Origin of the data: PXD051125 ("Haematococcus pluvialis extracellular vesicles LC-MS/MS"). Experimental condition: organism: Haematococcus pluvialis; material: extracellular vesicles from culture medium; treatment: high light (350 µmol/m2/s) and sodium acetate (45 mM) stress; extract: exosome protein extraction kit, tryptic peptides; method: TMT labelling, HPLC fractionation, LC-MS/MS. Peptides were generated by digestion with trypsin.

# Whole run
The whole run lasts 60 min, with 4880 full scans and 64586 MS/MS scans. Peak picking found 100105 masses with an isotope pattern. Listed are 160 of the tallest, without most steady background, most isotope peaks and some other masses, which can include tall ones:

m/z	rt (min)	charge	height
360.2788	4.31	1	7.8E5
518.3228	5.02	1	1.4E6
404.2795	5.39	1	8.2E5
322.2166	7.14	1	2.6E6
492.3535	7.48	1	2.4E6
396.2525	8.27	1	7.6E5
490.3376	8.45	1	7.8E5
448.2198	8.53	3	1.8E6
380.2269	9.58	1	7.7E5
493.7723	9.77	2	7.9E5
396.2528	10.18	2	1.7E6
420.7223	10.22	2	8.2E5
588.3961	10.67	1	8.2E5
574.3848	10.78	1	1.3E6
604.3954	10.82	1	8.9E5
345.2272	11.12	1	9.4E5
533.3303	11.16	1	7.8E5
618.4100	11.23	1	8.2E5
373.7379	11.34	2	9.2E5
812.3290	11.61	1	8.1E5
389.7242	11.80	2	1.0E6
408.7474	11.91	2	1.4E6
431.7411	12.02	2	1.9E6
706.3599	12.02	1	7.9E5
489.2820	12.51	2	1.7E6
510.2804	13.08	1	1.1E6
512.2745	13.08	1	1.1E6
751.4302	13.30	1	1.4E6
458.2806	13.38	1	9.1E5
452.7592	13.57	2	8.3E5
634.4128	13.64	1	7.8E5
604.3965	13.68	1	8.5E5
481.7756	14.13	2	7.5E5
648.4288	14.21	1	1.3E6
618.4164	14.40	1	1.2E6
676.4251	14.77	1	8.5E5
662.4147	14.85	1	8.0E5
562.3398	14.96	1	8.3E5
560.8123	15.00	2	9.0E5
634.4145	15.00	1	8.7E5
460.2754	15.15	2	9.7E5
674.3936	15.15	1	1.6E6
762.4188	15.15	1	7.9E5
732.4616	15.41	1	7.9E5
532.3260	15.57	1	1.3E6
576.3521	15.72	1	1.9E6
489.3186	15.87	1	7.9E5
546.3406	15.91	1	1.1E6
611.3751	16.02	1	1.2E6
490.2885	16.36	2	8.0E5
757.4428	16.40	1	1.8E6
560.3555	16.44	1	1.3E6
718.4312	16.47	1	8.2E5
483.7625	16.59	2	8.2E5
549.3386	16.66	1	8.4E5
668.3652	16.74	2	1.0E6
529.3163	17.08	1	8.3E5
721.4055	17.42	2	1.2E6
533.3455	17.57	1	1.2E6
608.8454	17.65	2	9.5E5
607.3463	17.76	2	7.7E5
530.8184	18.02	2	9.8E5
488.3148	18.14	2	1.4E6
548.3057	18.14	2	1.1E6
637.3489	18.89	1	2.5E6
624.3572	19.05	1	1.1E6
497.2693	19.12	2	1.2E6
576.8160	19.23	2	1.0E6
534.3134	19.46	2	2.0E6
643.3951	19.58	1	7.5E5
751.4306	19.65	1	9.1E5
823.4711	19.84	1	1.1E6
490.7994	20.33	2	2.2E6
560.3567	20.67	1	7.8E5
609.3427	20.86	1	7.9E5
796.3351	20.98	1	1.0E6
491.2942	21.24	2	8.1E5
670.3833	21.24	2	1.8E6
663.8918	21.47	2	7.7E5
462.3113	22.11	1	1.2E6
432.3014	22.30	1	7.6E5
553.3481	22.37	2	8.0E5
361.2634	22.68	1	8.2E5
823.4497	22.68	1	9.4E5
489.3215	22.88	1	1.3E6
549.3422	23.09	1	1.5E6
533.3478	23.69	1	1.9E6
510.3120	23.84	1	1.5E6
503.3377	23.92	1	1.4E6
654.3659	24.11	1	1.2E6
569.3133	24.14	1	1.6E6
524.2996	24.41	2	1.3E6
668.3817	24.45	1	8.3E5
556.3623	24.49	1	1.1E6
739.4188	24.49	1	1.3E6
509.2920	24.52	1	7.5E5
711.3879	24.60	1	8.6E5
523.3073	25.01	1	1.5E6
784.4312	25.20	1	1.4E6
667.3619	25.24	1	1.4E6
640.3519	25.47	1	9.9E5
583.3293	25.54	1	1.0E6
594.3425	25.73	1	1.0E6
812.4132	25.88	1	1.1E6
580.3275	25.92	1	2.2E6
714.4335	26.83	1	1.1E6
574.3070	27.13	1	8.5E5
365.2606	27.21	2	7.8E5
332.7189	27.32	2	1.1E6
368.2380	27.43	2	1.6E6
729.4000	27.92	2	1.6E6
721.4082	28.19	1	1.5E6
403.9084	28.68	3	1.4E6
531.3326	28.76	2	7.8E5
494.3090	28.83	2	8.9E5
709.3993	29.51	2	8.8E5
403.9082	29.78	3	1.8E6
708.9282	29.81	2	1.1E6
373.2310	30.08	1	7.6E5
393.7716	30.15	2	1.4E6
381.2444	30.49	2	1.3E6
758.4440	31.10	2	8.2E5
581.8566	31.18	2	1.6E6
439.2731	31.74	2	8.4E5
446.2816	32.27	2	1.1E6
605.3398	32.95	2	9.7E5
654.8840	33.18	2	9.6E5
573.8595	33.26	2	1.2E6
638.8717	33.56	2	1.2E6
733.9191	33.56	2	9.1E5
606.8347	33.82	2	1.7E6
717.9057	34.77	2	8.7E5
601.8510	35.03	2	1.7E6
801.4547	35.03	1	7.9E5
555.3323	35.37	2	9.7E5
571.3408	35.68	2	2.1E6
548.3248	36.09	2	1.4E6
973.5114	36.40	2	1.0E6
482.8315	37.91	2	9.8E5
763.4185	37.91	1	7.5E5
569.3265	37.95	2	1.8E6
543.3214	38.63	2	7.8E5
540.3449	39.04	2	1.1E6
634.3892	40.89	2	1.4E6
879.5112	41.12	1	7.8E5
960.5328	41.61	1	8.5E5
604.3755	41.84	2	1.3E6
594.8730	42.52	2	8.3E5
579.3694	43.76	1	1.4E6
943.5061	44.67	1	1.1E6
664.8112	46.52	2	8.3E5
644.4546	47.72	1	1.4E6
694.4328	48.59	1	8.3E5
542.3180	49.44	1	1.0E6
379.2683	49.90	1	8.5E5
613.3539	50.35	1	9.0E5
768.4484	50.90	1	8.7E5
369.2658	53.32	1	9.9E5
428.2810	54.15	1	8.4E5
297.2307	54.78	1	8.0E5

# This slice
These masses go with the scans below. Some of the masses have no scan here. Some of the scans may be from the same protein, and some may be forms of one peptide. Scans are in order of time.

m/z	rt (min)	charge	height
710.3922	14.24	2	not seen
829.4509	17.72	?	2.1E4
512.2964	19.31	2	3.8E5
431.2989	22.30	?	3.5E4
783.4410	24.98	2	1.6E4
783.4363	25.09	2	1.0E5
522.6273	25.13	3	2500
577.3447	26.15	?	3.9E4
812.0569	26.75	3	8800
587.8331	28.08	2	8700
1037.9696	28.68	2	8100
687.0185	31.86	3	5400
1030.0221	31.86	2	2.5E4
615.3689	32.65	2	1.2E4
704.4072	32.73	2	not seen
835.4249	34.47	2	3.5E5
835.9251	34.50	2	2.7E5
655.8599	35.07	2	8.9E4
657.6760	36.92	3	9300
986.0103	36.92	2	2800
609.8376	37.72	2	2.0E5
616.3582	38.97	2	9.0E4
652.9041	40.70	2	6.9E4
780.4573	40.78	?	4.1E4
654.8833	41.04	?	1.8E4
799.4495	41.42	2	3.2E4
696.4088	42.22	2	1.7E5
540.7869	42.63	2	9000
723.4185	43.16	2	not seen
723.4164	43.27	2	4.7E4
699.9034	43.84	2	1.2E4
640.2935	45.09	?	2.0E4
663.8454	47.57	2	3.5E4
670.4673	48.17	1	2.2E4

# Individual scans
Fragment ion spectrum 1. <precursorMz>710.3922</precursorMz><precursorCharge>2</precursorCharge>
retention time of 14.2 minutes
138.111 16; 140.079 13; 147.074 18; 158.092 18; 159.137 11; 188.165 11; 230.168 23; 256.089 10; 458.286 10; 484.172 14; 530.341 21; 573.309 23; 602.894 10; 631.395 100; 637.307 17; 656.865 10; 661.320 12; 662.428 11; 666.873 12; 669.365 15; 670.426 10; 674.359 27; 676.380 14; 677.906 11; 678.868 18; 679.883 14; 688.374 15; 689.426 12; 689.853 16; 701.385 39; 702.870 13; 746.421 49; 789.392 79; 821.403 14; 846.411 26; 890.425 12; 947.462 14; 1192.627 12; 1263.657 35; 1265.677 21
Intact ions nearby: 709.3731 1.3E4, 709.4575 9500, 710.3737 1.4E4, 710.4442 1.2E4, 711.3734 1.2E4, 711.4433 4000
Candidate peptides:
* [+229.1629]-TGGAGTN[+0.9840]TGPK[+229.1629] (0.95)
Ion assignments: 530.341 (y_3), 631.395 (y_4), 746.421 (y_5), 573.309 (b_5), 674.359 (b_6), 789.392 (b_7), 890.425 (b_8), 947.462 (b_9), 701.385 (prec-H2O++), 230.168 (cleaved tag)

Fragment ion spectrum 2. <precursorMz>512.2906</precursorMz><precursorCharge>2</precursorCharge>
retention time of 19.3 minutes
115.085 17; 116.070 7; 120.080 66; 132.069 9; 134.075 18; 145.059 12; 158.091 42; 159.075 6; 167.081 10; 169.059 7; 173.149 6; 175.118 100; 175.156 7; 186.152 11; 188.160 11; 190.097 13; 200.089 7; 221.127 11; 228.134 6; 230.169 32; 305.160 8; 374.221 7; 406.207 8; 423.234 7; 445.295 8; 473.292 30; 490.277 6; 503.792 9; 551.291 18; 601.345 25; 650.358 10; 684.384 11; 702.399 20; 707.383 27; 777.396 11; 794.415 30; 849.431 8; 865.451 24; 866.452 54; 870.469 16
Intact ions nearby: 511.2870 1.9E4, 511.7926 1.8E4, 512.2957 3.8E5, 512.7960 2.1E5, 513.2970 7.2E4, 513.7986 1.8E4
Candidate peptides:
* [+229.1629]-SGVQTFR (0.99)
Ion assignments: 175.118 (y_1), 423.234 (y_3), 551.291 (y_4), 650.358 (y_5), 707.383 (y_6), 374.221 (b_2), 473.292 (b_3), 601.345 (b_4), 702.399 (b_5), 158.091 (y_1-NH3), 305.160 (y_2-NH3), 406.207 (y_3-NH3), 684.384 (b_5-H2O), 445.295 (a_3), 228.134 (int(VQ)), 120.080 (imm F), 230.169 (cleaved tag)

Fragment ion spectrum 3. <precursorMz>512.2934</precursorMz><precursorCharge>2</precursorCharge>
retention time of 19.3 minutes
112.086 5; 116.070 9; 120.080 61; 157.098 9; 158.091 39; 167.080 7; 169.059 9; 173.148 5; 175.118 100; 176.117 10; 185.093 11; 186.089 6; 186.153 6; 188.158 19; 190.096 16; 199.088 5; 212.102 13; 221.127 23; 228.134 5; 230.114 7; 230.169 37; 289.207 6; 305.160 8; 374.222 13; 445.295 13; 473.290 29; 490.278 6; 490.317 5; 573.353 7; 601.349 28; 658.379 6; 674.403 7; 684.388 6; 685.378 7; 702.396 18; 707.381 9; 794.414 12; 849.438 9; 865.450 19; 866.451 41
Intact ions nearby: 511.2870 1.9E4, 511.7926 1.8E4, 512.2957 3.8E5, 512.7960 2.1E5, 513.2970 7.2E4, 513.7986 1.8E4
Same precursor as scan 2 and at about the same time. The peaks in common include scan 2's b_2, b_3, b_4, b_5, y_1 and y_6.
Candidate peptides:
* [+229.1629]-SGVQTFR (0.99)
Ion assignments: 175.118 (y_1), 707.381 (y_6), 374.222 (b_2), 473.290 (b_3), 601.349 (b_4), 702.396 (b_5), 158.091 (y_1-NH3), 305.160 (y_2-NH3), 684.388 (b_5-H2O), 289.207 (a_1), 445.295 (a_3), 573.353 (a_4), 674.403 (a_5), 212.102 (int(QT-H2O)), 228.134 (int(VQ)), 230.114 (int(QT)), 112.086 (imm R-NH3), 120.080 (imm F), 230.169 (cleaved tag)

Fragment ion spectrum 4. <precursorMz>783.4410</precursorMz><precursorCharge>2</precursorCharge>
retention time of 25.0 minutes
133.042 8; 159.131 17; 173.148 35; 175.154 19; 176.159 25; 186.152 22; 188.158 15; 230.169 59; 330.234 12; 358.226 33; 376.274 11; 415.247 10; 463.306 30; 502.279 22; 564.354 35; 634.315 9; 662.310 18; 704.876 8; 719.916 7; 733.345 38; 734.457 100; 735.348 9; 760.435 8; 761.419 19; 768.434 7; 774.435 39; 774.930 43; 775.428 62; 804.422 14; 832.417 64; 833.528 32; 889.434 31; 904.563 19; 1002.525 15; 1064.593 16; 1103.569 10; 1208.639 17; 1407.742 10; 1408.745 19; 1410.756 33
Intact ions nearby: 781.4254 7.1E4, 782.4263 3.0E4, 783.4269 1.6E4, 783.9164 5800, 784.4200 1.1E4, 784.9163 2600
Candidate peptides:
* [+229.1629]-QGSC[+57.0215]AVGLTSK[+229.1629] (0.99)
Ion assignments: 376.274 (y_1), 463.306 (y_2), 564.354 (y_3), 734.457 (y_5), 833.528 (y_6), 904.563 (y_7), 1064.593 (y_8), 1208.639 (y_10), 358.226 (b_1), 415.247 (b_2), 502.279 (b_3), 662.310 (b_4), 733.345 (b_5), 832.417 (b_6), 889.434 (b_7), 1002.525 (b_8), 1103.569 (b_9), 330.234 (a_1), 634.315 (a_4), 804.422 (a_6), 774.435 (prec-H2O++), 774.930 (prec-NH3++), 133.042 (imm C(cam)), 230.169 (cleaved tag), 775.428 (prec-NH3++ iso1)

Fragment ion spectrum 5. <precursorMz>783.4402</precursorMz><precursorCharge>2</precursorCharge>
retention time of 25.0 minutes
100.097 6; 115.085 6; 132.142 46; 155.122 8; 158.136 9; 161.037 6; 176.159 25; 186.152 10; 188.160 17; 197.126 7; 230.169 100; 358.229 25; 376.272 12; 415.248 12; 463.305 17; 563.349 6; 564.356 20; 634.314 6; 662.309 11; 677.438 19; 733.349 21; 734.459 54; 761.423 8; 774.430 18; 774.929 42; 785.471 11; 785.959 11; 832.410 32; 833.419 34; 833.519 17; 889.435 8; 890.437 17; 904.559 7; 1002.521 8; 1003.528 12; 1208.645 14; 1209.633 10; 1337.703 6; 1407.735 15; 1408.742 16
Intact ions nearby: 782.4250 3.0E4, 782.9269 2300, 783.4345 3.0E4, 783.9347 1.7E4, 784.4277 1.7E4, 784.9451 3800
Same precursor as scan 4 and at about the same time. The peaks in common include that scan's b_8, y_1, y_2, y_3, y_5, y_6, y_7 and y_10.
Candidate peptides:
* [+229.1629]-QGSC[+57.0215]AVGLTSK[+229.1629] (0.99)
Ion assignments: 376.272 (y_1), 463.305 (y_2), 564.356 (y_3), 677.438 (y_4), 734.459 (y_5), 833.519 (y_6), 904.559 (y_7), 1208.645 (y_10), 358.229 (b_1), 415.248 (b_2), 662.309 (b_4), 733.349 (b_5), 832.410 (b_6), 889.435 (b_7), 1002.521 (b_8), 634.314 (a_4), 774.430 (prec-H2O++), 774.929 (prec-NH3++), 230.169 (cleaved tag), 833.419 (b_6 iso1)

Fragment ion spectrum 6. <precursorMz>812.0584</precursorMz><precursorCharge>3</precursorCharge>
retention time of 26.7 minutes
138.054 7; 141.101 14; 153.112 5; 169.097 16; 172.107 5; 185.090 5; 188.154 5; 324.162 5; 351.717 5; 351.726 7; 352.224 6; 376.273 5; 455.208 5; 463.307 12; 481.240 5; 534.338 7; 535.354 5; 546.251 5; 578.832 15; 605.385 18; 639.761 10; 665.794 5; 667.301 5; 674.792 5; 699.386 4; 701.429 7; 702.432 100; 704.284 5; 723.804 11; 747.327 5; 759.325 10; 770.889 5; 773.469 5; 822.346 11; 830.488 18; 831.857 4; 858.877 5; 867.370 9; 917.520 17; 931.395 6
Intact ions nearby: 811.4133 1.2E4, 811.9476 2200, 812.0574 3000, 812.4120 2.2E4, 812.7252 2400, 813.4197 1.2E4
Candidate peptides:
* SVHYGAFDC[+57.0215]GPSPAASGAPAASK[+229.1629] (0.99)
Ion assignments: 376.273 (y_1), 463.307 (y_2), 534.338 (y_3), 605.385 (y_4), 702.432 (y_5), 351.717 (y_5++), 773.469 (y_6), 830.488 (y_7), 917.520 (y_8), 578.832 (y_11++), 699.386 (y_14++), 324.162 (b_3), 639.761 (b_12++), 723.804 (b_14++), 759.325 (b_15++), 770.889 (y_15-NH3++), 169.097 (b_2-H2O), 822.346 (b_17-H2O++), 185.090 (int(PS))

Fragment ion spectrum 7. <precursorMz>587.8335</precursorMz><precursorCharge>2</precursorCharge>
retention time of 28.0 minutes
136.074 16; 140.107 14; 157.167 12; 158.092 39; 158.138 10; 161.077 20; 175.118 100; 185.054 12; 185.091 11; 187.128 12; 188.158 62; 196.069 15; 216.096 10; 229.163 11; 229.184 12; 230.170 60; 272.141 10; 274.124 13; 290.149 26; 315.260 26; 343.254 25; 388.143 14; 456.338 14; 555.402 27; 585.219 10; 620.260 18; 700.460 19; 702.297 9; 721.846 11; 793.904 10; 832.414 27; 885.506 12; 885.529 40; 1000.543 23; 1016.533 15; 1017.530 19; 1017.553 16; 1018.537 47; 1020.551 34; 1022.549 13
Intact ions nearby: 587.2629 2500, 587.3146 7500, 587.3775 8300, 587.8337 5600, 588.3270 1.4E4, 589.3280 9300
Candidate peptides:
* [+229.1629]-LIVSGADDR (0.98)
Ion assignments: 175.118 (y_1), 290.149 (y_2), 620.260 (y_6), 832.414 (y_8), 343.254 (b_1), 456.338 (b_2), 555.402 (b_3), 885.529 (b_7), 1000.543 (b_8), 158.092 (y_1-NH3), 388.143 (y_3-NH3), 702.297 (y_7-NH3), 315.260 (a_1), 216.096 (int(SGA)), 230.170 (cleaved tag)

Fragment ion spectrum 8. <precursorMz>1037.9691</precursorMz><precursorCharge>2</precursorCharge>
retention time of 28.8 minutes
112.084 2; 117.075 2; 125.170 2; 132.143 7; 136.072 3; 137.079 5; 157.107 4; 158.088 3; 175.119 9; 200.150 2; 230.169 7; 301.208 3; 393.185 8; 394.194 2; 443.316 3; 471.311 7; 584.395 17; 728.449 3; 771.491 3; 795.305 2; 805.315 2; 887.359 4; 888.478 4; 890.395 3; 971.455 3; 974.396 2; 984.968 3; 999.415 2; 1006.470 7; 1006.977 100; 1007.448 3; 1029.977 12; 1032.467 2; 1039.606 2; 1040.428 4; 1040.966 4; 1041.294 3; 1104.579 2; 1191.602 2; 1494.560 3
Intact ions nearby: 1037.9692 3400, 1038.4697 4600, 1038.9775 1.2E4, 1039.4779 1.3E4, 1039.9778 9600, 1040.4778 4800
Candidate peptides: none found

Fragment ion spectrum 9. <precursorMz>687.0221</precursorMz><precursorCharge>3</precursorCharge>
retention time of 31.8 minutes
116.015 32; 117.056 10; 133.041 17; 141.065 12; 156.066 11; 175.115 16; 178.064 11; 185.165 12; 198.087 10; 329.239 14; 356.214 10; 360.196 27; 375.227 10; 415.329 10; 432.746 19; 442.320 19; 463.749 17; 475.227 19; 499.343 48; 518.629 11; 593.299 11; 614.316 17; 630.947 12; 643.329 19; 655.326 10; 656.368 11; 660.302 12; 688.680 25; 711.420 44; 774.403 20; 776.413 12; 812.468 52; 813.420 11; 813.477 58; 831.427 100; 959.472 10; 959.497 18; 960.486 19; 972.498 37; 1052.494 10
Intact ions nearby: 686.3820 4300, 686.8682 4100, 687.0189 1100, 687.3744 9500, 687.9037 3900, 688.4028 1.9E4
Candidate peptides:
* [+229.1629]-VLGPDTC[+57.0215]QQGSLVDGQR (0.99)
Ion assignments: 360.196 (y_3), 475.227 (y_4), 774.403 (y_7), 831.427 (y_8), 959.497 (y_9), 329.239 (b_1), 442.320 (b_2), 499.343 (b_3), 711.420 (b_5), 812.468 (b_6), 972.498 (b_7), 813.420 (y_8-H2O), 133.041 (imm C(cam))

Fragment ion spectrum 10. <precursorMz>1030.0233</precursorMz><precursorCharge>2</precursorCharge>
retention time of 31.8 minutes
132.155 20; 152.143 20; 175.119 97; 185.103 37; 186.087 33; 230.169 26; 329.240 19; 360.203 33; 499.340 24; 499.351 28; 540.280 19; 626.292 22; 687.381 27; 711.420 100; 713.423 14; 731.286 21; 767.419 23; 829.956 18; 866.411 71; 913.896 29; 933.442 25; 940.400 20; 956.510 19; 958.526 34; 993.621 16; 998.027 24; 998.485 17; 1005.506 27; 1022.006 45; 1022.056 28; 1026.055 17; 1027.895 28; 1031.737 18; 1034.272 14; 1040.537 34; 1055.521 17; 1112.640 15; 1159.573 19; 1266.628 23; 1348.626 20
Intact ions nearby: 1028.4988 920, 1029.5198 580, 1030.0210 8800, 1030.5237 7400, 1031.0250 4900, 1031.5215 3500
The same neutral mass as scan 9, at another charge and at about the same time. Shared peaks include that scan's b_1, b_3, b_5 and y_3.
Candidate peptides:
* [+229.1629]-VLGPDTC[+57.0215]QQGSLVDGQR (0.90)
Ion assignments: 175.119 (y_1), 360.203 (y_3), 687.381 (y_6), 1348.626 (y_12), 329.240 (b_1), 499.340 (b_3), 711.420 (b_5), 230.169 (cleaved tag)

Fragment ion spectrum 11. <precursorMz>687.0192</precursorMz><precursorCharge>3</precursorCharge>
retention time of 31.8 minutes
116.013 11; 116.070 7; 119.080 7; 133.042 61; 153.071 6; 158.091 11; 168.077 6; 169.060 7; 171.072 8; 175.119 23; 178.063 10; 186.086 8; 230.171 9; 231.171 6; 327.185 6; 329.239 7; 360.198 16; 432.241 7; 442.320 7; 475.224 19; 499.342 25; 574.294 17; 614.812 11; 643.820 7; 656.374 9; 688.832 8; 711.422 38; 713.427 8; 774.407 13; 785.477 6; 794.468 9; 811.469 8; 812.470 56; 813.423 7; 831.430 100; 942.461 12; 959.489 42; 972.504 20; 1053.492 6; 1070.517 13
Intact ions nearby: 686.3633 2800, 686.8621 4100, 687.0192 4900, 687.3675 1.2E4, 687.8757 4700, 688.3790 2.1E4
The same neutral mass as scan 10, in a different charge state and at about the same time. Shared peaks include that scan's b_1, b_3, b_5, y_1 and y_3.
Candidate peptides:
* [+229.1629]-VLGPDTC[+57.0215]QQGSLVDGQR (0.99)
Ion assignments: 175.119 (y_1), 360.198 (y_3), 475.224 (y_4), 574.294 (y_5), 774.407 (y_7), 831.430 (y_8), 959.489 (y_9), 329.239 (b_1), 442.320 (b_2), 499.342 (b_3), 711.422 (b_5), 812.470 (b_6), 972.504 (b_7), 158.091 (y_1-NH3), 813.423 (y_8-H2O), 942.461 (y_9-NH3), 1070.517 (y_10-NH3), 186.086 (int(QG)), 133.042 (imm C(cam)), 230.171 (cleaved tag)

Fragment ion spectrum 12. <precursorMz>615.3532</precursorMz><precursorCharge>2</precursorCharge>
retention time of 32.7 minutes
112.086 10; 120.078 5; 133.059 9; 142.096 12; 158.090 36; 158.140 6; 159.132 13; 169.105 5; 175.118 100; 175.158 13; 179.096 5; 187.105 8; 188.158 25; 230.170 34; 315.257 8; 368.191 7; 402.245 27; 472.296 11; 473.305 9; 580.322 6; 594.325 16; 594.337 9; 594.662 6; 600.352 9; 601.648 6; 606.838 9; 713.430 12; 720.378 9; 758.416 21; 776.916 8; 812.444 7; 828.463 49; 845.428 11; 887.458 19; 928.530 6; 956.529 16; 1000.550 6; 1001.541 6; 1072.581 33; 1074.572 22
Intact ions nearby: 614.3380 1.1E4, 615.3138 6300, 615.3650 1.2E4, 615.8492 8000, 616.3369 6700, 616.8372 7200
Candidate peptides:
* [+229.1629]-LEQLDQVR (0.99)
Ion assignments: 175.118 (y_1), 402.245 (y_3), 758.416 (y_6), 887.458 (y_7), 472.296 (b_2), 600.352 (b_3), 713.430 (b_4), 828.463 (b_5), 956.529 (b_6), 158.090 (y_1-NH3), 315.257 (a_1), 928.530 (a_6), 606.838 (prec-NH3++), 112.086 (imm R-NH3), 230.170 (cleaved tag)

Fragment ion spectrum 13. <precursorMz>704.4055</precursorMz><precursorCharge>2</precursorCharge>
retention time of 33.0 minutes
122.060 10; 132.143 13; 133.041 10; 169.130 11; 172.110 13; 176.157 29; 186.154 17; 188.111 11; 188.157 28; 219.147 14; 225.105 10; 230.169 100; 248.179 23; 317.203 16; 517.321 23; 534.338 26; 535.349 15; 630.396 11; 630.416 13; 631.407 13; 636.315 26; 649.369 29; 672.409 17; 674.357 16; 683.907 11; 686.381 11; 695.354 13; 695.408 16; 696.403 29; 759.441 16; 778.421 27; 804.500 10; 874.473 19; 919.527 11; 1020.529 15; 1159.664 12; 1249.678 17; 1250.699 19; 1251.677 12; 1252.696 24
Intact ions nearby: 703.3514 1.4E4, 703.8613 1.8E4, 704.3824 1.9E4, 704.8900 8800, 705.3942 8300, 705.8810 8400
Candidate peptides:
* [+229.1629]-SSLLEDASK[+229.1629] (0.99)
Ion assignments: 534.338 (y_3), 649.369 (y_4), 778.421 (y_5), 317.203 (b_1), 517.321 (b_3), 630.396 (b_4), 759.441 (b_5), 874.473 (b_6), 695.408 (prec-H2O++), 230.169 (cleaved tag)

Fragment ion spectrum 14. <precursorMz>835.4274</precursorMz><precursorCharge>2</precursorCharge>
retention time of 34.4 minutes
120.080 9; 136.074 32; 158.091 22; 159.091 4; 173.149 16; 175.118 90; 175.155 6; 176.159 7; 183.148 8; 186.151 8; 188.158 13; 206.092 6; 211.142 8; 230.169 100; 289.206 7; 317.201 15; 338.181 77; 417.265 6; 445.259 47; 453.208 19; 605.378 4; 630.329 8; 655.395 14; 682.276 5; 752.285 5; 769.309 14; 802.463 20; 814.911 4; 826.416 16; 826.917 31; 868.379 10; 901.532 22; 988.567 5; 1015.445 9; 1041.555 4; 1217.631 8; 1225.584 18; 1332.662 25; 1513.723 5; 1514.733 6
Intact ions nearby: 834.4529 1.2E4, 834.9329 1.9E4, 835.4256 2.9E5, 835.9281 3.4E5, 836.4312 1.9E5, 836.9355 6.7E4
Candidate peptides:
* [+229.1629]-SQPLFVSGGDDYR (0.90)
Ion assignments: 175.118 (y_1), 338.181 (y_2), 453.208 (y_3), 682.276 (y_6), 769.309 (y_7), 868.379 (y_8), 1015.445 (y_9), 1225.584 (y_11), 317.201 (b_1), 445.259 (b_2), 655.395 (b_4), 802.463 (b_5), 901.532 (b_6), 988.567 (b_7), 1217.631 (b_10), 1332.662 (b_11), 158.091 (y_1-NH3), 752.285 (y_7-NH3), 289.206 (a_1), 417.265 (a_2), 826.416 (prec-H2O++), 183.148 (int(PL-CO)), 211.142 (int(PL)), 120.080 (imm F), 136.074 (imm Y), 230.169 (cleaved tag), 826.917 (prec-H2O++ iso1)

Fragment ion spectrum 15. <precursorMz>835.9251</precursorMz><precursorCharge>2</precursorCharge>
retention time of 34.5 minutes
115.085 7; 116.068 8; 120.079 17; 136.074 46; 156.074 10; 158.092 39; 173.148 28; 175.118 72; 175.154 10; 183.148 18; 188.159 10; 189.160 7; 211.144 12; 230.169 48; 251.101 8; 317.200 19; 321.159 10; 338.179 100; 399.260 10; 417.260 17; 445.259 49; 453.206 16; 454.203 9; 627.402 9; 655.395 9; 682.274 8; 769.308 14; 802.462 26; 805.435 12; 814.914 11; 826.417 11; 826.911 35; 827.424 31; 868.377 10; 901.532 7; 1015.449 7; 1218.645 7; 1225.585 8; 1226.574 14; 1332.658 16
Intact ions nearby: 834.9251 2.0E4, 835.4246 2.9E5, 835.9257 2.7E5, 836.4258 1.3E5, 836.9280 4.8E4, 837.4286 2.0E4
Candidate peptides:
* [+229.1629]-SQPLFVSGGDDYR at M+1 (0.99)
Ion assignments: 175.118 (y_1), 338.179 (y_2), 453.206 (y_3), 682.274 (y_6), 769.308 (y_7), 868.377 (y_8), 1015.449 (y_9), 1225.585 (y_11), 317.200 (b_1), 445.259 (b_2), 655.395 (b_4), 802.462 (b_5), 901.532 (b_6), 1332.658 (b_11), 158.092 (y_1-NH3), 321.159 (y_2-NH3), 417.260 (a_2), 627.402 (a_4), 826.417 (prec-H2O++), 826.911 (prec-NH3++), 183.148 (int(PL-CO)), 211.144 (int(PL)), 120.079 (imm F), 136.074 (imm Y), 230.169 (cleaved tag)

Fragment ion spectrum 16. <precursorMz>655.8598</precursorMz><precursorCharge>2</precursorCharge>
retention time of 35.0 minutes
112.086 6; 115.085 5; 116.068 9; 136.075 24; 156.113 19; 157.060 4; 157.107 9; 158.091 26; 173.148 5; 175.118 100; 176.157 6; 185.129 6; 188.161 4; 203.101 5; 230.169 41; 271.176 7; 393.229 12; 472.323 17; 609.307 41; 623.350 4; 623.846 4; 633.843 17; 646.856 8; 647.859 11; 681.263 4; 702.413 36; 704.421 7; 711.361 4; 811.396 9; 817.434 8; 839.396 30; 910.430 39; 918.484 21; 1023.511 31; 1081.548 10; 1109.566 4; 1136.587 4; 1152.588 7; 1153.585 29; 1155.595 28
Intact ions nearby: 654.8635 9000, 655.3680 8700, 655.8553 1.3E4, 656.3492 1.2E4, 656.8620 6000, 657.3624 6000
Candidate peptides:
* [+229.1629]-YTDTEALLR (0.99)
Ion assignments: 175.118 (y_1), 472.323 (y_4), 702.413 (y_6), 817.434 (y_7), 918.484 (y_8), 393.229 (b_1), 609.307 (b_3), 839.396 (b_5), 910.430 (b_6), 1023.511 (b_7), 1136.587 (b_8), 157.107 (y_1-H2O), 158.091 (y_1-NH3), 271.176 (y_2-NH3), 811.396 (a_5), 646.856 (prec-H2O++), 185.129 (int(AL)), 112.086 (imm R-NH3), 136.075 (imm Y), 230.169 (cleaved tag)

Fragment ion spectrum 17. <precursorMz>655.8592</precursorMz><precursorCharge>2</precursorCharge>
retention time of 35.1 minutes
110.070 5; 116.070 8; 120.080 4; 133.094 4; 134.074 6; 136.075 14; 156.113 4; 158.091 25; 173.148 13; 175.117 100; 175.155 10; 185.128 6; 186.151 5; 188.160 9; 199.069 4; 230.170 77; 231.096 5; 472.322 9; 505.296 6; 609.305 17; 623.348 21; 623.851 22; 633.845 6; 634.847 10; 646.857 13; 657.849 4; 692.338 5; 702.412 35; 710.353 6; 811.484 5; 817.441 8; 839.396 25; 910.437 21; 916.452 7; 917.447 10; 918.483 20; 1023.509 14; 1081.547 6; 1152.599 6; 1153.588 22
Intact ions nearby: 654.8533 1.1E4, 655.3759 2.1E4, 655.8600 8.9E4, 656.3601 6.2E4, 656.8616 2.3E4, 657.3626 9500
The same precursor as scan 16 and at about the same time. The peaks in common include scan 16's b_5, b_6, b_7, y_1, y_4, y_6, y_7 and y_8.
Candidate peptides:
* [+229.1629]-YTDTEALLR (0.99)
Ion assignments: 175.117 (y_1), 472.322 (y_4), 702.412 (y_6), 817.441 (y_7), 918.483 (y_8), 609.305 (b_3), 710.353 (b_4), 839.396 (b_5), 910.437 (b_6), 1023.509 (b_7), 158.091 (y_1-NH3), 692.338 (b_4-H2O), 646.857 (prec-H2O++), 185.128 (int(AL)), 231.096 (int(TE)), 136.075 (imm Y), 230.170 (cleaved tag)

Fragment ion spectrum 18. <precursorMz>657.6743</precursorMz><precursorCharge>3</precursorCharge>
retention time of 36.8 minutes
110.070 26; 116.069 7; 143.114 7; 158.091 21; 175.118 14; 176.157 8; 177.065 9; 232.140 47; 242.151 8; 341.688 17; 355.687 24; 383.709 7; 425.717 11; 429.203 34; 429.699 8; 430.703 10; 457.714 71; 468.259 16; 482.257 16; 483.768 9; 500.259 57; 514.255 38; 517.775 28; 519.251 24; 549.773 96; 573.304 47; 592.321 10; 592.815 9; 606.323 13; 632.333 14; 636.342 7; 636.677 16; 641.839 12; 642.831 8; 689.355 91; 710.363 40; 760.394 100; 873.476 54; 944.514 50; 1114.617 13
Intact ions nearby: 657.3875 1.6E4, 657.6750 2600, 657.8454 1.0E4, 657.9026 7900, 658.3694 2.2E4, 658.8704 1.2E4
Candidate peptides:
* [+229.1629]-IDDHM[+15.9949]GIAIAGLTADGR (0.99)
Ion assignments: 175.118 (y_1), 232.140 (y_2), 519.251 (y_5), 632.333 (y_6), 689.355 (y_7), 760.394 (y_8), 873.476 (y_9), 944.514 (y_10), 1114.617 (y_12), 573.304 (b_3), 710.363 (b_4), 355.687 (b_4++), 429.203 (b_5++), 457.714 (b_6++), 514.255 (b_7++), 549.773 (b_8++), 606.323 (b_9++), 641.839 (b_10++), 158.091 (y_1-NH3), 636.342 (prec-CH4SO+++), 242.151 (int(GIA)), 110.070 (imm H)

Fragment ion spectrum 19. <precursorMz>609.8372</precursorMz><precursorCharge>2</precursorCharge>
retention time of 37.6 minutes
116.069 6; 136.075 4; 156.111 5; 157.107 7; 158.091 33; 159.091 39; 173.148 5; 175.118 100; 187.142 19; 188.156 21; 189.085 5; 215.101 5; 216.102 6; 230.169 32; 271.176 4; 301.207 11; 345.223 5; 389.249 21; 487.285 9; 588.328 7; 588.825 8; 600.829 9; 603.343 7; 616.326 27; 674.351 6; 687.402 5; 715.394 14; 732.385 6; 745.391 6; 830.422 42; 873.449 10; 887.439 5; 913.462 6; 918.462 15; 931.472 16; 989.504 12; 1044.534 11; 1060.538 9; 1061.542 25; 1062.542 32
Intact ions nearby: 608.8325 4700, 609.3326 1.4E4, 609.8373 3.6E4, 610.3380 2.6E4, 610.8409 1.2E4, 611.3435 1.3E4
Candidate peptides:
* [+229.1629]-AWEVDTLR (0.99)
Ion assignments: 175.118 (y_1), 389.249 (y_3), 603.343 (y_5), 732.385 (y_6), 918.462 (y_7), 301.207 (b_1), 487.285 (b_2), 616.326 (b_3), 715.394 (b_4), 830.422 (b_5), 931.472 (b_6), 157.107 (y_1-H2O), 158.091 (y_1-NH3), 271.176 (y_2-NH3), 913.462 (b_6-H2O), 588.328 (a_3), 687.402 (a_4), 600.829 (prec-H2O++), 215.101 (int(VD)), 159.091 (imm W), 230.169 (cleaved tag)

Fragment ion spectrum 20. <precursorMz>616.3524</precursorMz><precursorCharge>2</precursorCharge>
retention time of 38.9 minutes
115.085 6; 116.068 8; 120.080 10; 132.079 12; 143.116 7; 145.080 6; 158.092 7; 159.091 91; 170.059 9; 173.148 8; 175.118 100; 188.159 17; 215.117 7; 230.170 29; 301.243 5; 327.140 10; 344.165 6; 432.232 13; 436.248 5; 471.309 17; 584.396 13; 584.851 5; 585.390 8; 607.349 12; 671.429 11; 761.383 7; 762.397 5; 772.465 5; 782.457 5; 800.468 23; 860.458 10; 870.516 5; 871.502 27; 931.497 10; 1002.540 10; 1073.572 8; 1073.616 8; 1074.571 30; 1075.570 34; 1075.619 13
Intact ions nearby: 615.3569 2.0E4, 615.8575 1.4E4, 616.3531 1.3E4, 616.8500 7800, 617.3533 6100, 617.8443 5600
Candidate peptides:
* [+229.1629]-AAVLSEAWR (0.99)
Ion assignments: 175.118 (y_1), 432.232 (y_3), 761.383 (y_6), 860.458 (y_7), 931.497 (y_8), 471.309 (b_3), 584.396 (b_4), 671.429 (b_5), 800.468 (b_6), 871.502 (b_7), 158.092 (y_1-NH3), 344.165 (y_2-NH3), 782.457 (b_6-H2O), 607.349 (prec-H2O++), 159.091 (imm W), 230.170 (cleaved tag)

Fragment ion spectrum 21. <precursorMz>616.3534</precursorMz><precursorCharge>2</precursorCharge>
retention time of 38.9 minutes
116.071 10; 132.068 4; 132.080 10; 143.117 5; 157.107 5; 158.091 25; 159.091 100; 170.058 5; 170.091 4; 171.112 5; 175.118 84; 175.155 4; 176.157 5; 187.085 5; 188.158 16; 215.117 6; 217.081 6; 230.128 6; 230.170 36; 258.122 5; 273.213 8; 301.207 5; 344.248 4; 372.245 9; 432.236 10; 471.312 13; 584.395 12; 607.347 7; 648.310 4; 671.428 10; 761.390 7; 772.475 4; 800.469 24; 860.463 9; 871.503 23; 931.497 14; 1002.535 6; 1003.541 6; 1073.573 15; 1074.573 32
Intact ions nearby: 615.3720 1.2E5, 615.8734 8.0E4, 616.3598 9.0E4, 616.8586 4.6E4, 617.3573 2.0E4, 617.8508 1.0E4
The same precursor as scan 20 and at about the same time. Shared peaks include that scan's b_5, b_6, b_7, y_1, y_3, y_6, y_7 and y_8.
Candidate peptides:
* [+229.1629]-AAVLSEAWR (0.99)
Ion assignments: 175.118 (y_1), 432.236 (y_3), 648.310 (y_5), 761.390 (y_6), 860.463 (y_7), 931.497 (y_8), 301.207 (b_1), 372.245 (b_2), 471.312 (b_3), 584.395 (b_4), 671.428 (b_5), 800.469 (b_6), 871.503 (b_7), 157.107 (y_1-H2O), 158.091 (y_1-NH3), 273.213 (a_1), 344.248 (a_2), 772.475 (a_6), 607.347 (prec-H2O++), 143.117 (int(AV-CO)), 171.112 (int(AV)), 217.081 (int(SE)), 230.128 (int(AW-CO)), 258.122 (int(AW)), 159.091 (imm W), 230.170 (cleaved tag)

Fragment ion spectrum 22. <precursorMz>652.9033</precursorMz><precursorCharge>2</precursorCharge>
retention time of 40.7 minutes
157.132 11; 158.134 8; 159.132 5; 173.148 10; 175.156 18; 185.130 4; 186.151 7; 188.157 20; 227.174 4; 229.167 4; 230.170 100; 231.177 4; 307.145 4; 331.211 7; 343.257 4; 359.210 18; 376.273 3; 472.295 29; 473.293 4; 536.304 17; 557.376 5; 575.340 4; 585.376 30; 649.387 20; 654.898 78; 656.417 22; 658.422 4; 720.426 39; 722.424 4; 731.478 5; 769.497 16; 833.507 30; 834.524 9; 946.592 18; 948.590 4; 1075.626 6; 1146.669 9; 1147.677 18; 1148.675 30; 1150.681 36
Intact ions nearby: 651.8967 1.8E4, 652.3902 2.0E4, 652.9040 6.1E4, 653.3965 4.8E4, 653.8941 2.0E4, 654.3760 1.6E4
Candidate peptides:
* [+229.1629]-ELLAIC[+57.0215]K[+229.1629] (0.99)
Ion assignments: 376.273 (y_1), 536.304 (y_2), 649.387 (y_3), 720.426 (y_4), 833.507 (y_5), 946.592 (y_6), 359.210 (b_1), 472.295 (b_2), 585.376 (b_3), 656.417 (b_4), 769.497 (b_5), 230.170 (cleaved tag)

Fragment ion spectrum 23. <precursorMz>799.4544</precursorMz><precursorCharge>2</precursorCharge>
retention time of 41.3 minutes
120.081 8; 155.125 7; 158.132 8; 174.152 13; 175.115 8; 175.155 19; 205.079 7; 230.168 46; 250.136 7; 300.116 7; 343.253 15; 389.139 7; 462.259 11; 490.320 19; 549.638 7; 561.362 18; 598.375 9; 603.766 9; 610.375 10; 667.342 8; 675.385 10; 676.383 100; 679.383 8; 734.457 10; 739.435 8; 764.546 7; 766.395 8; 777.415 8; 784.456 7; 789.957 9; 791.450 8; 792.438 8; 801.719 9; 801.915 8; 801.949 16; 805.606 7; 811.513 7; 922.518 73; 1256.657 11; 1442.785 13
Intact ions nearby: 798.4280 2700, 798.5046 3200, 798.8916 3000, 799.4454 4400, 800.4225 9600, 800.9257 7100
Candidate peptides:
* [+229.1629]-LFADPSGAAYK[+229.1629] (0.99)
Ion assignments: 610.375 (y_3), 922.518 (y_7), 343.253 (b_1), 490.320 (b_2), 561.362 (b_3), 676.383 (b_4), 300.116 (int(DPS)), 120.081 (imm F), 230.168 (cleaved tag)

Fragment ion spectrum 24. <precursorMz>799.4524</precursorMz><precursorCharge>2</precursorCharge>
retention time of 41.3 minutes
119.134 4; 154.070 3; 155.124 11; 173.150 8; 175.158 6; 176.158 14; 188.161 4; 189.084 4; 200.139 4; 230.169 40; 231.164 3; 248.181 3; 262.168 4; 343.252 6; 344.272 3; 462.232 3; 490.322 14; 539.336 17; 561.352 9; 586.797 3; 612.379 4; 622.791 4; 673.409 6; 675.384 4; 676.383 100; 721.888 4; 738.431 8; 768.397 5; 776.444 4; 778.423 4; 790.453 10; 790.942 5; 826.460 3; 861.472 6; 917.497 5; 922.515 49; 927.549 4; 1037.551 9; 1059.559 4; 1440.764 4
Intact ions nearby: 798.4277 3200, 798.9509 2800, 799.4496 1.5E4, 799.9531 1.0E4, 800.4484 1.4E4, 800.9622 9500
Same precursor as scan 23 and at about the same time. Shared peaks include scan 23's b_1, b_2, b_3, b_4 and y_7.
Candidate peptides:
* [+229.1629]-LFADPSGAAYK[+229.1629] (0.99)
Ion assignments: 539.336 (y_2), 738.431 (y_5), 922.515 (y_7), 1037.551 (y_8), 343.252 (b_1), 490.322 (b_2), 561.352 (b_3), 676.383 (b_4), 917.497 (b_7), 1059.559 (b_9), 790.942 (prec-NH3++), 230.169 (cleaved tag)

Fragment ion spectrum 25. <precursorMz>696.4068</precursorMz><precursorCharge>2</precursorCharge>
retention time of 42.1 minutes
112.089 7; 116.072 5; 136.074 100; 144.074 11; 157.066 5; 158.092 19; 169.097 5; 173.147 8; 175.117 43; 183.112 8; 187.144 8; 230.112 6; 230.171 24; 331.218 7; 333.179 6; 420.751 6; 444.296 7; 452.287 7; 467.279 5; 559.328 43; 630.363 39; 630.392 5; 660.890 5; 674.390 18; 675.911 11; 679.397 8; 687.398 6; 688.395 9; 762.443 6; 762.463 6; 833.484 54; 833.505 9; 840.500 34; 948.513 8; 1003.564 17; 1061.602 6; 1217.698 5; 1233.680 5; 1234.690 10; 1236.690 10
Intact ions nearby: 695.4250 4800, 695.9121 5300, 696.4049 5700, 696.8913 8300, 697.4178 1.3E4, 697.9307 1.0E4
Candidate peptides:
* [+229.1629]-TLDAPLYLTR (0.99)
Ion assignments: 175.117 (y_1), 762.443 (y_6), 833.484 (y_7), 948.513 (y_8), 1061.602 (y_9), 331.218 (b_1), 444.296 (b_2), 559.328 (b_3), 630.363 (b_4), 840.500 (b_6), 1003.564 (b_7), 1217.698 (b_9), 158.092 (y_1-NH3), 687.398 (prec-H2O++), 169.097 (int(AP)), 136.074 (imm Y), 230.171 (cleaved tag)

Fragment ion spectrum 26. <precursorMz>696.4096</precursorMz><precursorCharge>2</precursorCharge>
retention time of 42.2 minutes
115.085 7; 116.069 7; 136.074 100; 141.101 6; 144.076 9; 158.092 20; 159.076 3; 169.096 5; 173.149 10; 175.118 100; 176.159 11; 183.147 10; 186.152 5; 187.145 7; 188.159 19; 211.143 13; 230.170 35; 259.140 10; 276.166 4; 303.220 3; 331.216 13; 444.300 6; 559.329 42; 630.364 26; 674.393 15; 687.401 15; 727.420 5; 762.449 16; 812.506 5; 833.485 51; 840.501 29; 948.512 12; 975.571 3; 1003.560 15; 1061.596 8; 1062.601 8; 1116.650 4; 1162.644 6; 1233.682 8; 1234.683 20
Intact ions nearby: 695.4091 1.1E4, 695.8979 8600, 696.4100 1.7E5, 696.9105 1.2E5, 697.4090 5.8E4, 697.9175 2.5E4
Same precursor as scan 25 and at about the same time. The peaks in common include scan 25's b_4, b_6, b_7, y_1, y_6, y_7, y_8 and y_9.
Candidate peptides:
* [+229.1629]-TLDAPLYLTR (0.99)
Ion assignments: 175.118 (y_1), 276.166 (y_2), 762.449 (y_6), 833.485 (y_7), 948.512 (y_8), 1061.596 (y_9), 331.216 (b_1), 444.300 (b_2), 559.329 (b_3), 630.364 (b_4), 727.420 (b_5), 840.501 (b_6), 1003.560 (b_7), 1116.650 (b_8), 158.092 (y_1-NH3), 259.140 (y_2-NH3), 303.220 (a_1), 812.506 (a_6), 975.571 (a_7), 687.401 (prec-H2O++), 141.101 (int(AP-CO)), 169.096 (int(AP)), 183.147 (int(PL-CO)), 211.143 (int(PL)), 136.074 (imm Y), 230.170 (cleaved tag), 1062.601 (y_9 iso1)

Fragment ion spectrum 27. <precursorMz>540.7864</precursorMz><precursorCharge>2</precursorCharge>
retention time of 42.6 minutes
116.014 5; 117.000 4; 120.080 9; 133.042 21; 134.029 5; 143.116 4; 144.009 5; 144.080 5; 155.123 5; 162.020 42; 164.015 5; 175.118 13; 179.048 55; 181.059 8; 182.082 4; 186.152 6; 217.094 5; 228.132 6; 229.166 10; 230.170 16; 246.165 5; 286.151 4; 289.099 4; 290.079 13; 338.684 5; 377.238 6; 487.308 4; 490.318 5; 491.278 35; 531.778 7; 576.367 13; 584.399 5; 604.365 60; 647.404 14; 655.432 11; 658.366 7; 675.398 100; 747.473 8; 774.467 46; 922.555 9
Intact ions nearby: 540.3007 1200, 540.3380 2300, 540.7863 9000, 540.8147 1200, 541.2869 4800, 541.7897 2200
Candidate peptides:
* [+229.1629]-FNLAVQC[+57.0215] (0.99)
Ion assignments: 179.048 (y_1), 377.238 (b_1), 491.278 (b_2), 604.365 (b_3), 675.398 (b_4), 774.467 (b_5), 290.079 (y_2-NH3), 658.366 (b_4-NH3), 576.367 (a_3), 647.404 (a_4), 531.778 (prec-H2O++), 228.132 (int(NL)), 120.080 (imm F), 133.042 (imm C(cam)), 230.170 (cleaved tag)

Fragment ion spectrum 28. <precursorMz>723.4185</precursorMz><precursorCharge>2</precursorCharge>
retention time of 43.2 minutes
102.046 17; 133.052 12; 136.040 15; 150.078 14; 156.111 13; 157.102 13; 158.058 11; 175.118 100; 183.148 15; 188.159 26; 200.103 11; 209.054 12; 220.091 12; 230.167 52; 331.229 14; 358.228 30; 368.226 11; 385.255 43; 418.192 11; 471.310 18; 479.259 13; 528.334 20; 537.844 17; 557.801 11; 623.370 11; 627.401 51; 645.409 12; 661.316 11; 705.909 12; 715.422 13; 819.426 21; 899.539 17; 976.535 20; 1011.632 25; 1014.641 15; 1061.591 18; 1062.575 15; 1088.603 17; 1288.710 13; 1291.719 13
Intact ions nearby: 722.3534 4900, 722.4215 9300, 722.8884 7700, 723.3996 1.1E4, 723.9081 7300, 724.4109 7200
Candidate peptides:
* [+229.1629]-QLGVASFEPLR (0.99)
Ion assignments: 175.118 (y_1), 385.255 (y_3), 819.426 (y_7), 1088.603 (y_10), 358.228 (b_1), 471.310 (b_2), 528.334 (b_3), 627.401 (b_4), 1061.591 (b_8), 368.226 (y_3-NH3), 479.259 (y_9-H2O++), 230.167 (cleaved tag)

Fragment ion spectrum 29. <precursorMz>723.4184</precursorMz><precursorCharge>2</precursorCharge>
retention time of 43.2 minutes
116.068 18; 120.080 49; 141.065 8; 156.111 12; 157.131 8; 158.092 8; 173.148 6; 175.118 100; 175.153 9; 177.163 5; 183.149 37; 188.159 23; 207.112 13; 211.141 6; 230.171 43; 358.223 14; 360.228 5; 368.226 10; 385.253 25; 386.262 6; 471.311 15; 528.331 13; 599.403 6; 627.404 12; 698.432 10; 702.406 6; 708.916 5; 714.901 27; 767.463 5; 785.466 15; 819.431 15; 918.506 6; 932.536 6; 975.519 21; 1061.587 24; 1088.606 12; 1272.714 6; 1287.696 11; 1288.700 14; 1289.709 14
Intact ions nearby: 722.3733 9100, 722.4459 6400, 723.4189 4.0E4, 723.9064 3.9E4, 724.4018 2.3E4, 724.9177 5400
Same precursor as scan 28 and at about the same time. Recurring here: scan 28's b_2, b_3, b_4, b_8, y_1, y_3, y_7 and y_10.
Candidate peptides:
* [+229.1629]-QLGVASFEPLR (0.99)
Ion assignments: 175.118 (y_1), 385.253 (y_3), 819.431 (y_7), 918.506 (y_8), 975.519 (y_9), 1088.606 (y_10), 358.223 (b_1), 471.311 (b_2), 528.331 (b_3), 627.404 (b_4), 698.432 (b_5), 785.466 (b_6), 932.536 (b_7), 1061.587 (b_8), 158.092 (y_1-NH3), 368.226 (y_3-NH3), 767.463 (b_6-H2O), 599.403 (a_4), 714.901 (prec-NH3++), 183.149 (int(PL-CO)), 211.141 (int(PL)), 120.080 (imm F), 230.171 (cleaved tag)

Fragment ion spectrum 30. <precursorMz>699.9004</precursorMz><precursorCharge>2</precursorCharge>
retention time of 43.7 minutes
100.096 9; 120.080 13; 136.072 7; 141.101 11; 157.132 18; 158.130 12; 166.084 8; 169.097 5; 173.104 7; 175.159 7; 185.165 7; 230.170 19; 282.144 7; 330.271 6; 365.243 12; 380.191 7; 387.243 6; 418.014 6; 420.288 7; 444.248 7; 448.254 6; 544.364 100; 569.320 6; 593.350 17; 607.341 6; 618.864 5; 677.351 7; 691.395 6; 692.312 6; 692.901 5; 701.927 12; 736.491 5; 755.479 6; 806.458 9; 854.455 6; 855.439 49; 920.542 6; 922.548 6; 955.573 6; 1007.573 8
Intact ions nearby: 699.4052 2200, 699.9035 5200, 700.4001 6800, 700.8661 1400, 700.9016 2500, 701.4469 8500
Candidate peptides: unknown

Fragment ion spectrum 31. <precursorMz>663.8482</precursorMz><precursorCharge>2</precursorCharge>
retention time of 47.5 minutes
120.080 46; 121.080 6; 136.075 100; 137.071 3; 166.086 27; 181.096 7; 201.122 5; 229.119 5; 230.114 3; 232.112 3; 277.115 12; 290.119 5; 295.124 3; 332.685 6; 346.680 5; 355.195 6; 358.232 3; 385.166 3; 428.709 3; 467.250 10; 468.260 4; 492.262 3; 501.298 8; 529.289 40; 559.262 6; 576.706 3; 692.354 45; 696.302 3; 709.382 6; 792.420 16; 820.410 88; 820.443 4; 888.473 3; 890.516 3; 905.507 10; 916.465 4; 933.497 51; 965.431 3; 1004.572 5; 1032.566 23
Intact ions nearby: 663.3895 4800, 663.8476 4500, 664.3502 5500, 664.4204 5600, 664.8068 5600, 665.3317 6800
Candidate peptides:
* [+229.1629]-QGNYQIVEF (0.99)
Ion assignments: 166.086 (y_1), 295.124 (y_2), 358.232 (b_1), 529.289 (b_3), 692.354 (b_4), 820.410 (b_5), 933.497 (b_6), 1032.566 (b_7), 277.115 (y_2-H2O), 916.465 (b_6-NH3), 501.298 (a_3), 792.420 (a_5), 905.507 (a_6), 1004.572 (a_7), 201.122 (int(VE-CO)), 229.119 (int(VE)), 120.080 (imm F), 136.075 (imm Y)

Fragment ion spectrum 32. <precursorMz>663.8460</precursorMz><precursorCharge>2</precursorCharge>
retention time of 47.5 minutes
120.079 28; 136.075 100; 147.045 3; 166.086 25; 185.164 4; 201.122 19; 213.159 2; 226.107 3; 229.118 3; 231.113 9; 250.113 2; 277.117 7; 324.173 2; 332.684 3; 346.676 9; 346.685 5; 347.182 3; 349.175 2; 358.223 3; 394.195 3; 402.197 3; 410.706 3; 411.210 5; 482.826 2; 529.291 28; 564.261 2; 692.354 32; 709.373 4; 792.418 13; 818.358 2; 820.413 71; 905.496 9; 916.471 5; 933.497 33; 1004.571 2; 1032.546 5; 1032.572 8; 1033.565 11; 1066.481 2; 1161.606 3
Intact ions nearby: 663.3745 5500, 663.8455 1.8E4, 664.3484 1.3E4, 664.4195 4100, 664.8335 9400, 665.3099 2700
The same precursor as scan 31 and at about the same time. The peaks in common include that scan's b_1, b_3, b_4, b_5, b_6, b_7 and y_1.
Candidate peptides:
* [+229.1629]-QGNYQIVEF (0.99)
Ion assignments: 166.086 (y_1), 394.195 (y_3), 358.223 (b_1), 529.291 (b_3), 692.354 (b_4), 820.413 (b_5), 933.497 (b_6), 1032.572 (b_7), 1161.606 (b_8), 277.117 (y_2-H2O), 916.471 (b_6-NH3), 792.418 (a_5), 905.496 (a_6), 1004.571 (a_7), 185.164 (int(IV-CO)), 201.122 (int(VE-CO)), 213.159 (int(IV)), 229.118 (int(VE)), 120.079 (imm F), 136.075 (imm Y)

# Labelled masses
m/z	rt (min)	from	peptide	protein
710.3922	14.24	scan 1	[+229.1629]-TGGAGTN[+0.9840]TGPK[+229.1629]	Coatomer subunit alpha (A0A2H4N781)
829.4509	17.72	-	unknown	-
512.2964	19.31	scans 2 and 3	[+229.1629]-SGVQTFR	Coatomer subunit alpha (A0A2H4N781)
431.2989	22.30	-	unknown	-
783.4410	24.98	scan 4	[+229.1629]-QGSC[+57.0215]AVGLTSK[+229.1629]	Proteasome subunit alpha type (A0A699YTA5)
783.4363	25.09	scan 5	[+229.1629]-QGSC[+57.0215]AVGLTSK[+229.1629]	Proteasome subunit alpha type (A0A699YTA5)
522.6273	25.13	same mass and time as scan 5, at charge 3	[+229.1629]-QGSC[+57.0215]AVGLTSK[+229.1629]	Proteasome subunit alpha type (A0A699YTA5)
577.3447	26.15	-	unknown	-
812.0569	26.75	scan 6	SVHYGAFDC[+57.0215]GPSPAASGAPAASK[+229.1629]	Arsenite methyltransferase (A0A699YC31)
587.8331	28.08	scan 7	[+229.1629]-LIVSGADDR	Coatomer subunit alpha (A0A2H4N781)
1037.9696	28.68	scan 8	unknown	-
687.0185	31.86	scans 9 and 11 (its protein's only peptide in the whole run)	[+229.1629]-VLGPDTC[+57.0215]QQGSLVDGQR	Alanyl-tRNA synthetase (A0A6A0A3N8) (rests on one peptide)
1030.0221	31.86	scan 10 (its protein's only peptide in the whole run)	[+229.1629]-VLGPDTC[+57.0215]QQGSLVDGQR	Alanyl-tRNA synthetase (A0A6A0A3N8) (rests on one peptide)
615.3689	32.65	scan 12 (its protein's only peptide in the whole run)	[+229.1629]-LEQLDQVR	Ion transport domain-containing protein (A0A699Z0S9) (rests on one peptide)
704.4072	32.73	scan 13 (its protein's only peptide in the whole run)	[+229.1629]-SSLLEDASK[+229.1629]	BTB domain-containing protein (A0A699ZFB3) (rests on one peptide)
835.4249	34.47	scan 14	[+229.1629]-SQPLFVSGGDDYR	Coatomer subunit alpha (A0A2H4N781)
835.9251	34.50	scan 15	[+229.1629]-SQPLFVSGGDDYR at M+1	Coatomer subunit alpha (A0A2H4N781)
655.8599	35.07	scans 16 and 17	[+229.1629]-YTDTEALLR	Uncharacterized protein (A0A699YK20)
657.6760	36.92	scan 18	[+229.1629]-IDDHM[+15.9949]GIAIAGLTADGR	Proteasome subunit alpha type (A0A699YTA5)
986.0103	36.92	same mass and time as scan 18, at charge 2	[+229.1629]-IDDHM[+15.9949]GIAIAGLTADGR	Proteasome subunit alpha type (A0A699YTA5)
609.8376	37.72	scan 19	[+229.1629]-AWEVDTLR	Coatomer subunit alpha (A0A2H4N781)
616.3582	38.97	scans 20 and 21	[+229.1629]-AAVLSEAWR	Arsenite methyltransferase (A0A699YC31)
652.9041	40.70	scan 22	[+229.1629]-ELLAIC[+57.0215]K[+229.1629]	Coatomer subunit alpha (A0A2H4N781)
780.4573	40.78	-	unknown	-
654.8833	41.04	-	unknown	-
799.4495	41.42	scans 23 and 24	[+229.1629]-LFADPSGAAYK[+229.1629]	Uncharacterized protein (A0A699YK20)
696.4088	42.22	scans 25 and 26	[+229.1629]-TLDAPLYLTR	Coatomer subunit alpha (A0A2H4N781)
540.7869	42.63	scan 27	[+229.1629]-FNLAVQC[+57.0215]	Coatomer subunit alpha (A0A2H4N781)
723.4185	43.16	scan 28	[+229.1629]-QLGVASFEPLR	Coatomer subunit alpha (A0A2H4N781)
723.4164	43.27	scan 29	[+229.1629]-QLGVASFEPLR	Coatomer subunit alpha (A0A2H4N781)
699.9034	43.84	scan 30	unknown	-
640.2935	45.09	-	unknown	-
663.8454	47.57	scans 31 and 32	[+229.1629]-QGNYQIVEF	Coatomer subunit alpha (A0A2H4N781)
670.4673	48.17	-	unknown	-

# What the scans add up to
- Scans 1, 2, 3, 7, 14, 15, 19, 22, 25, 26, 27, 28, 29, 31 and 32: 10 peptides of Coatomer subunit alpha (A0A2H4N781, Haematococcus lacustris). These scans cover residues 64-76, 221-229, 241-248, 284-290, 362-372, 568-577, 654-660, 689-697, 957-967 and 1065-1071 of its 1234 residues.
- Scans 4, 5 and 18: 2 peptides of Proteasome subunit alpha type (HaLaN_08589, A0A699YTA5, Haematococcus lacustris). These scans cover residues 31-41 and 66-82 of its 296 residues.
- Scans 6, 20 and 21: 2 peptides of Arsenite methyltransferase (HaLaN_01653, A0A699YC31, Haematococcus lacustris). These scans cover residues 183-191 and 348-370 of its 378 residues.
- Scans 16, 17, 23 and 24: 2 peptides of Uncharacterized protein (HaLaN_04803, A0A699YK20, Haematococcus lacustris). These scans cover residues 167-177 and 298-306 of its 326 residues.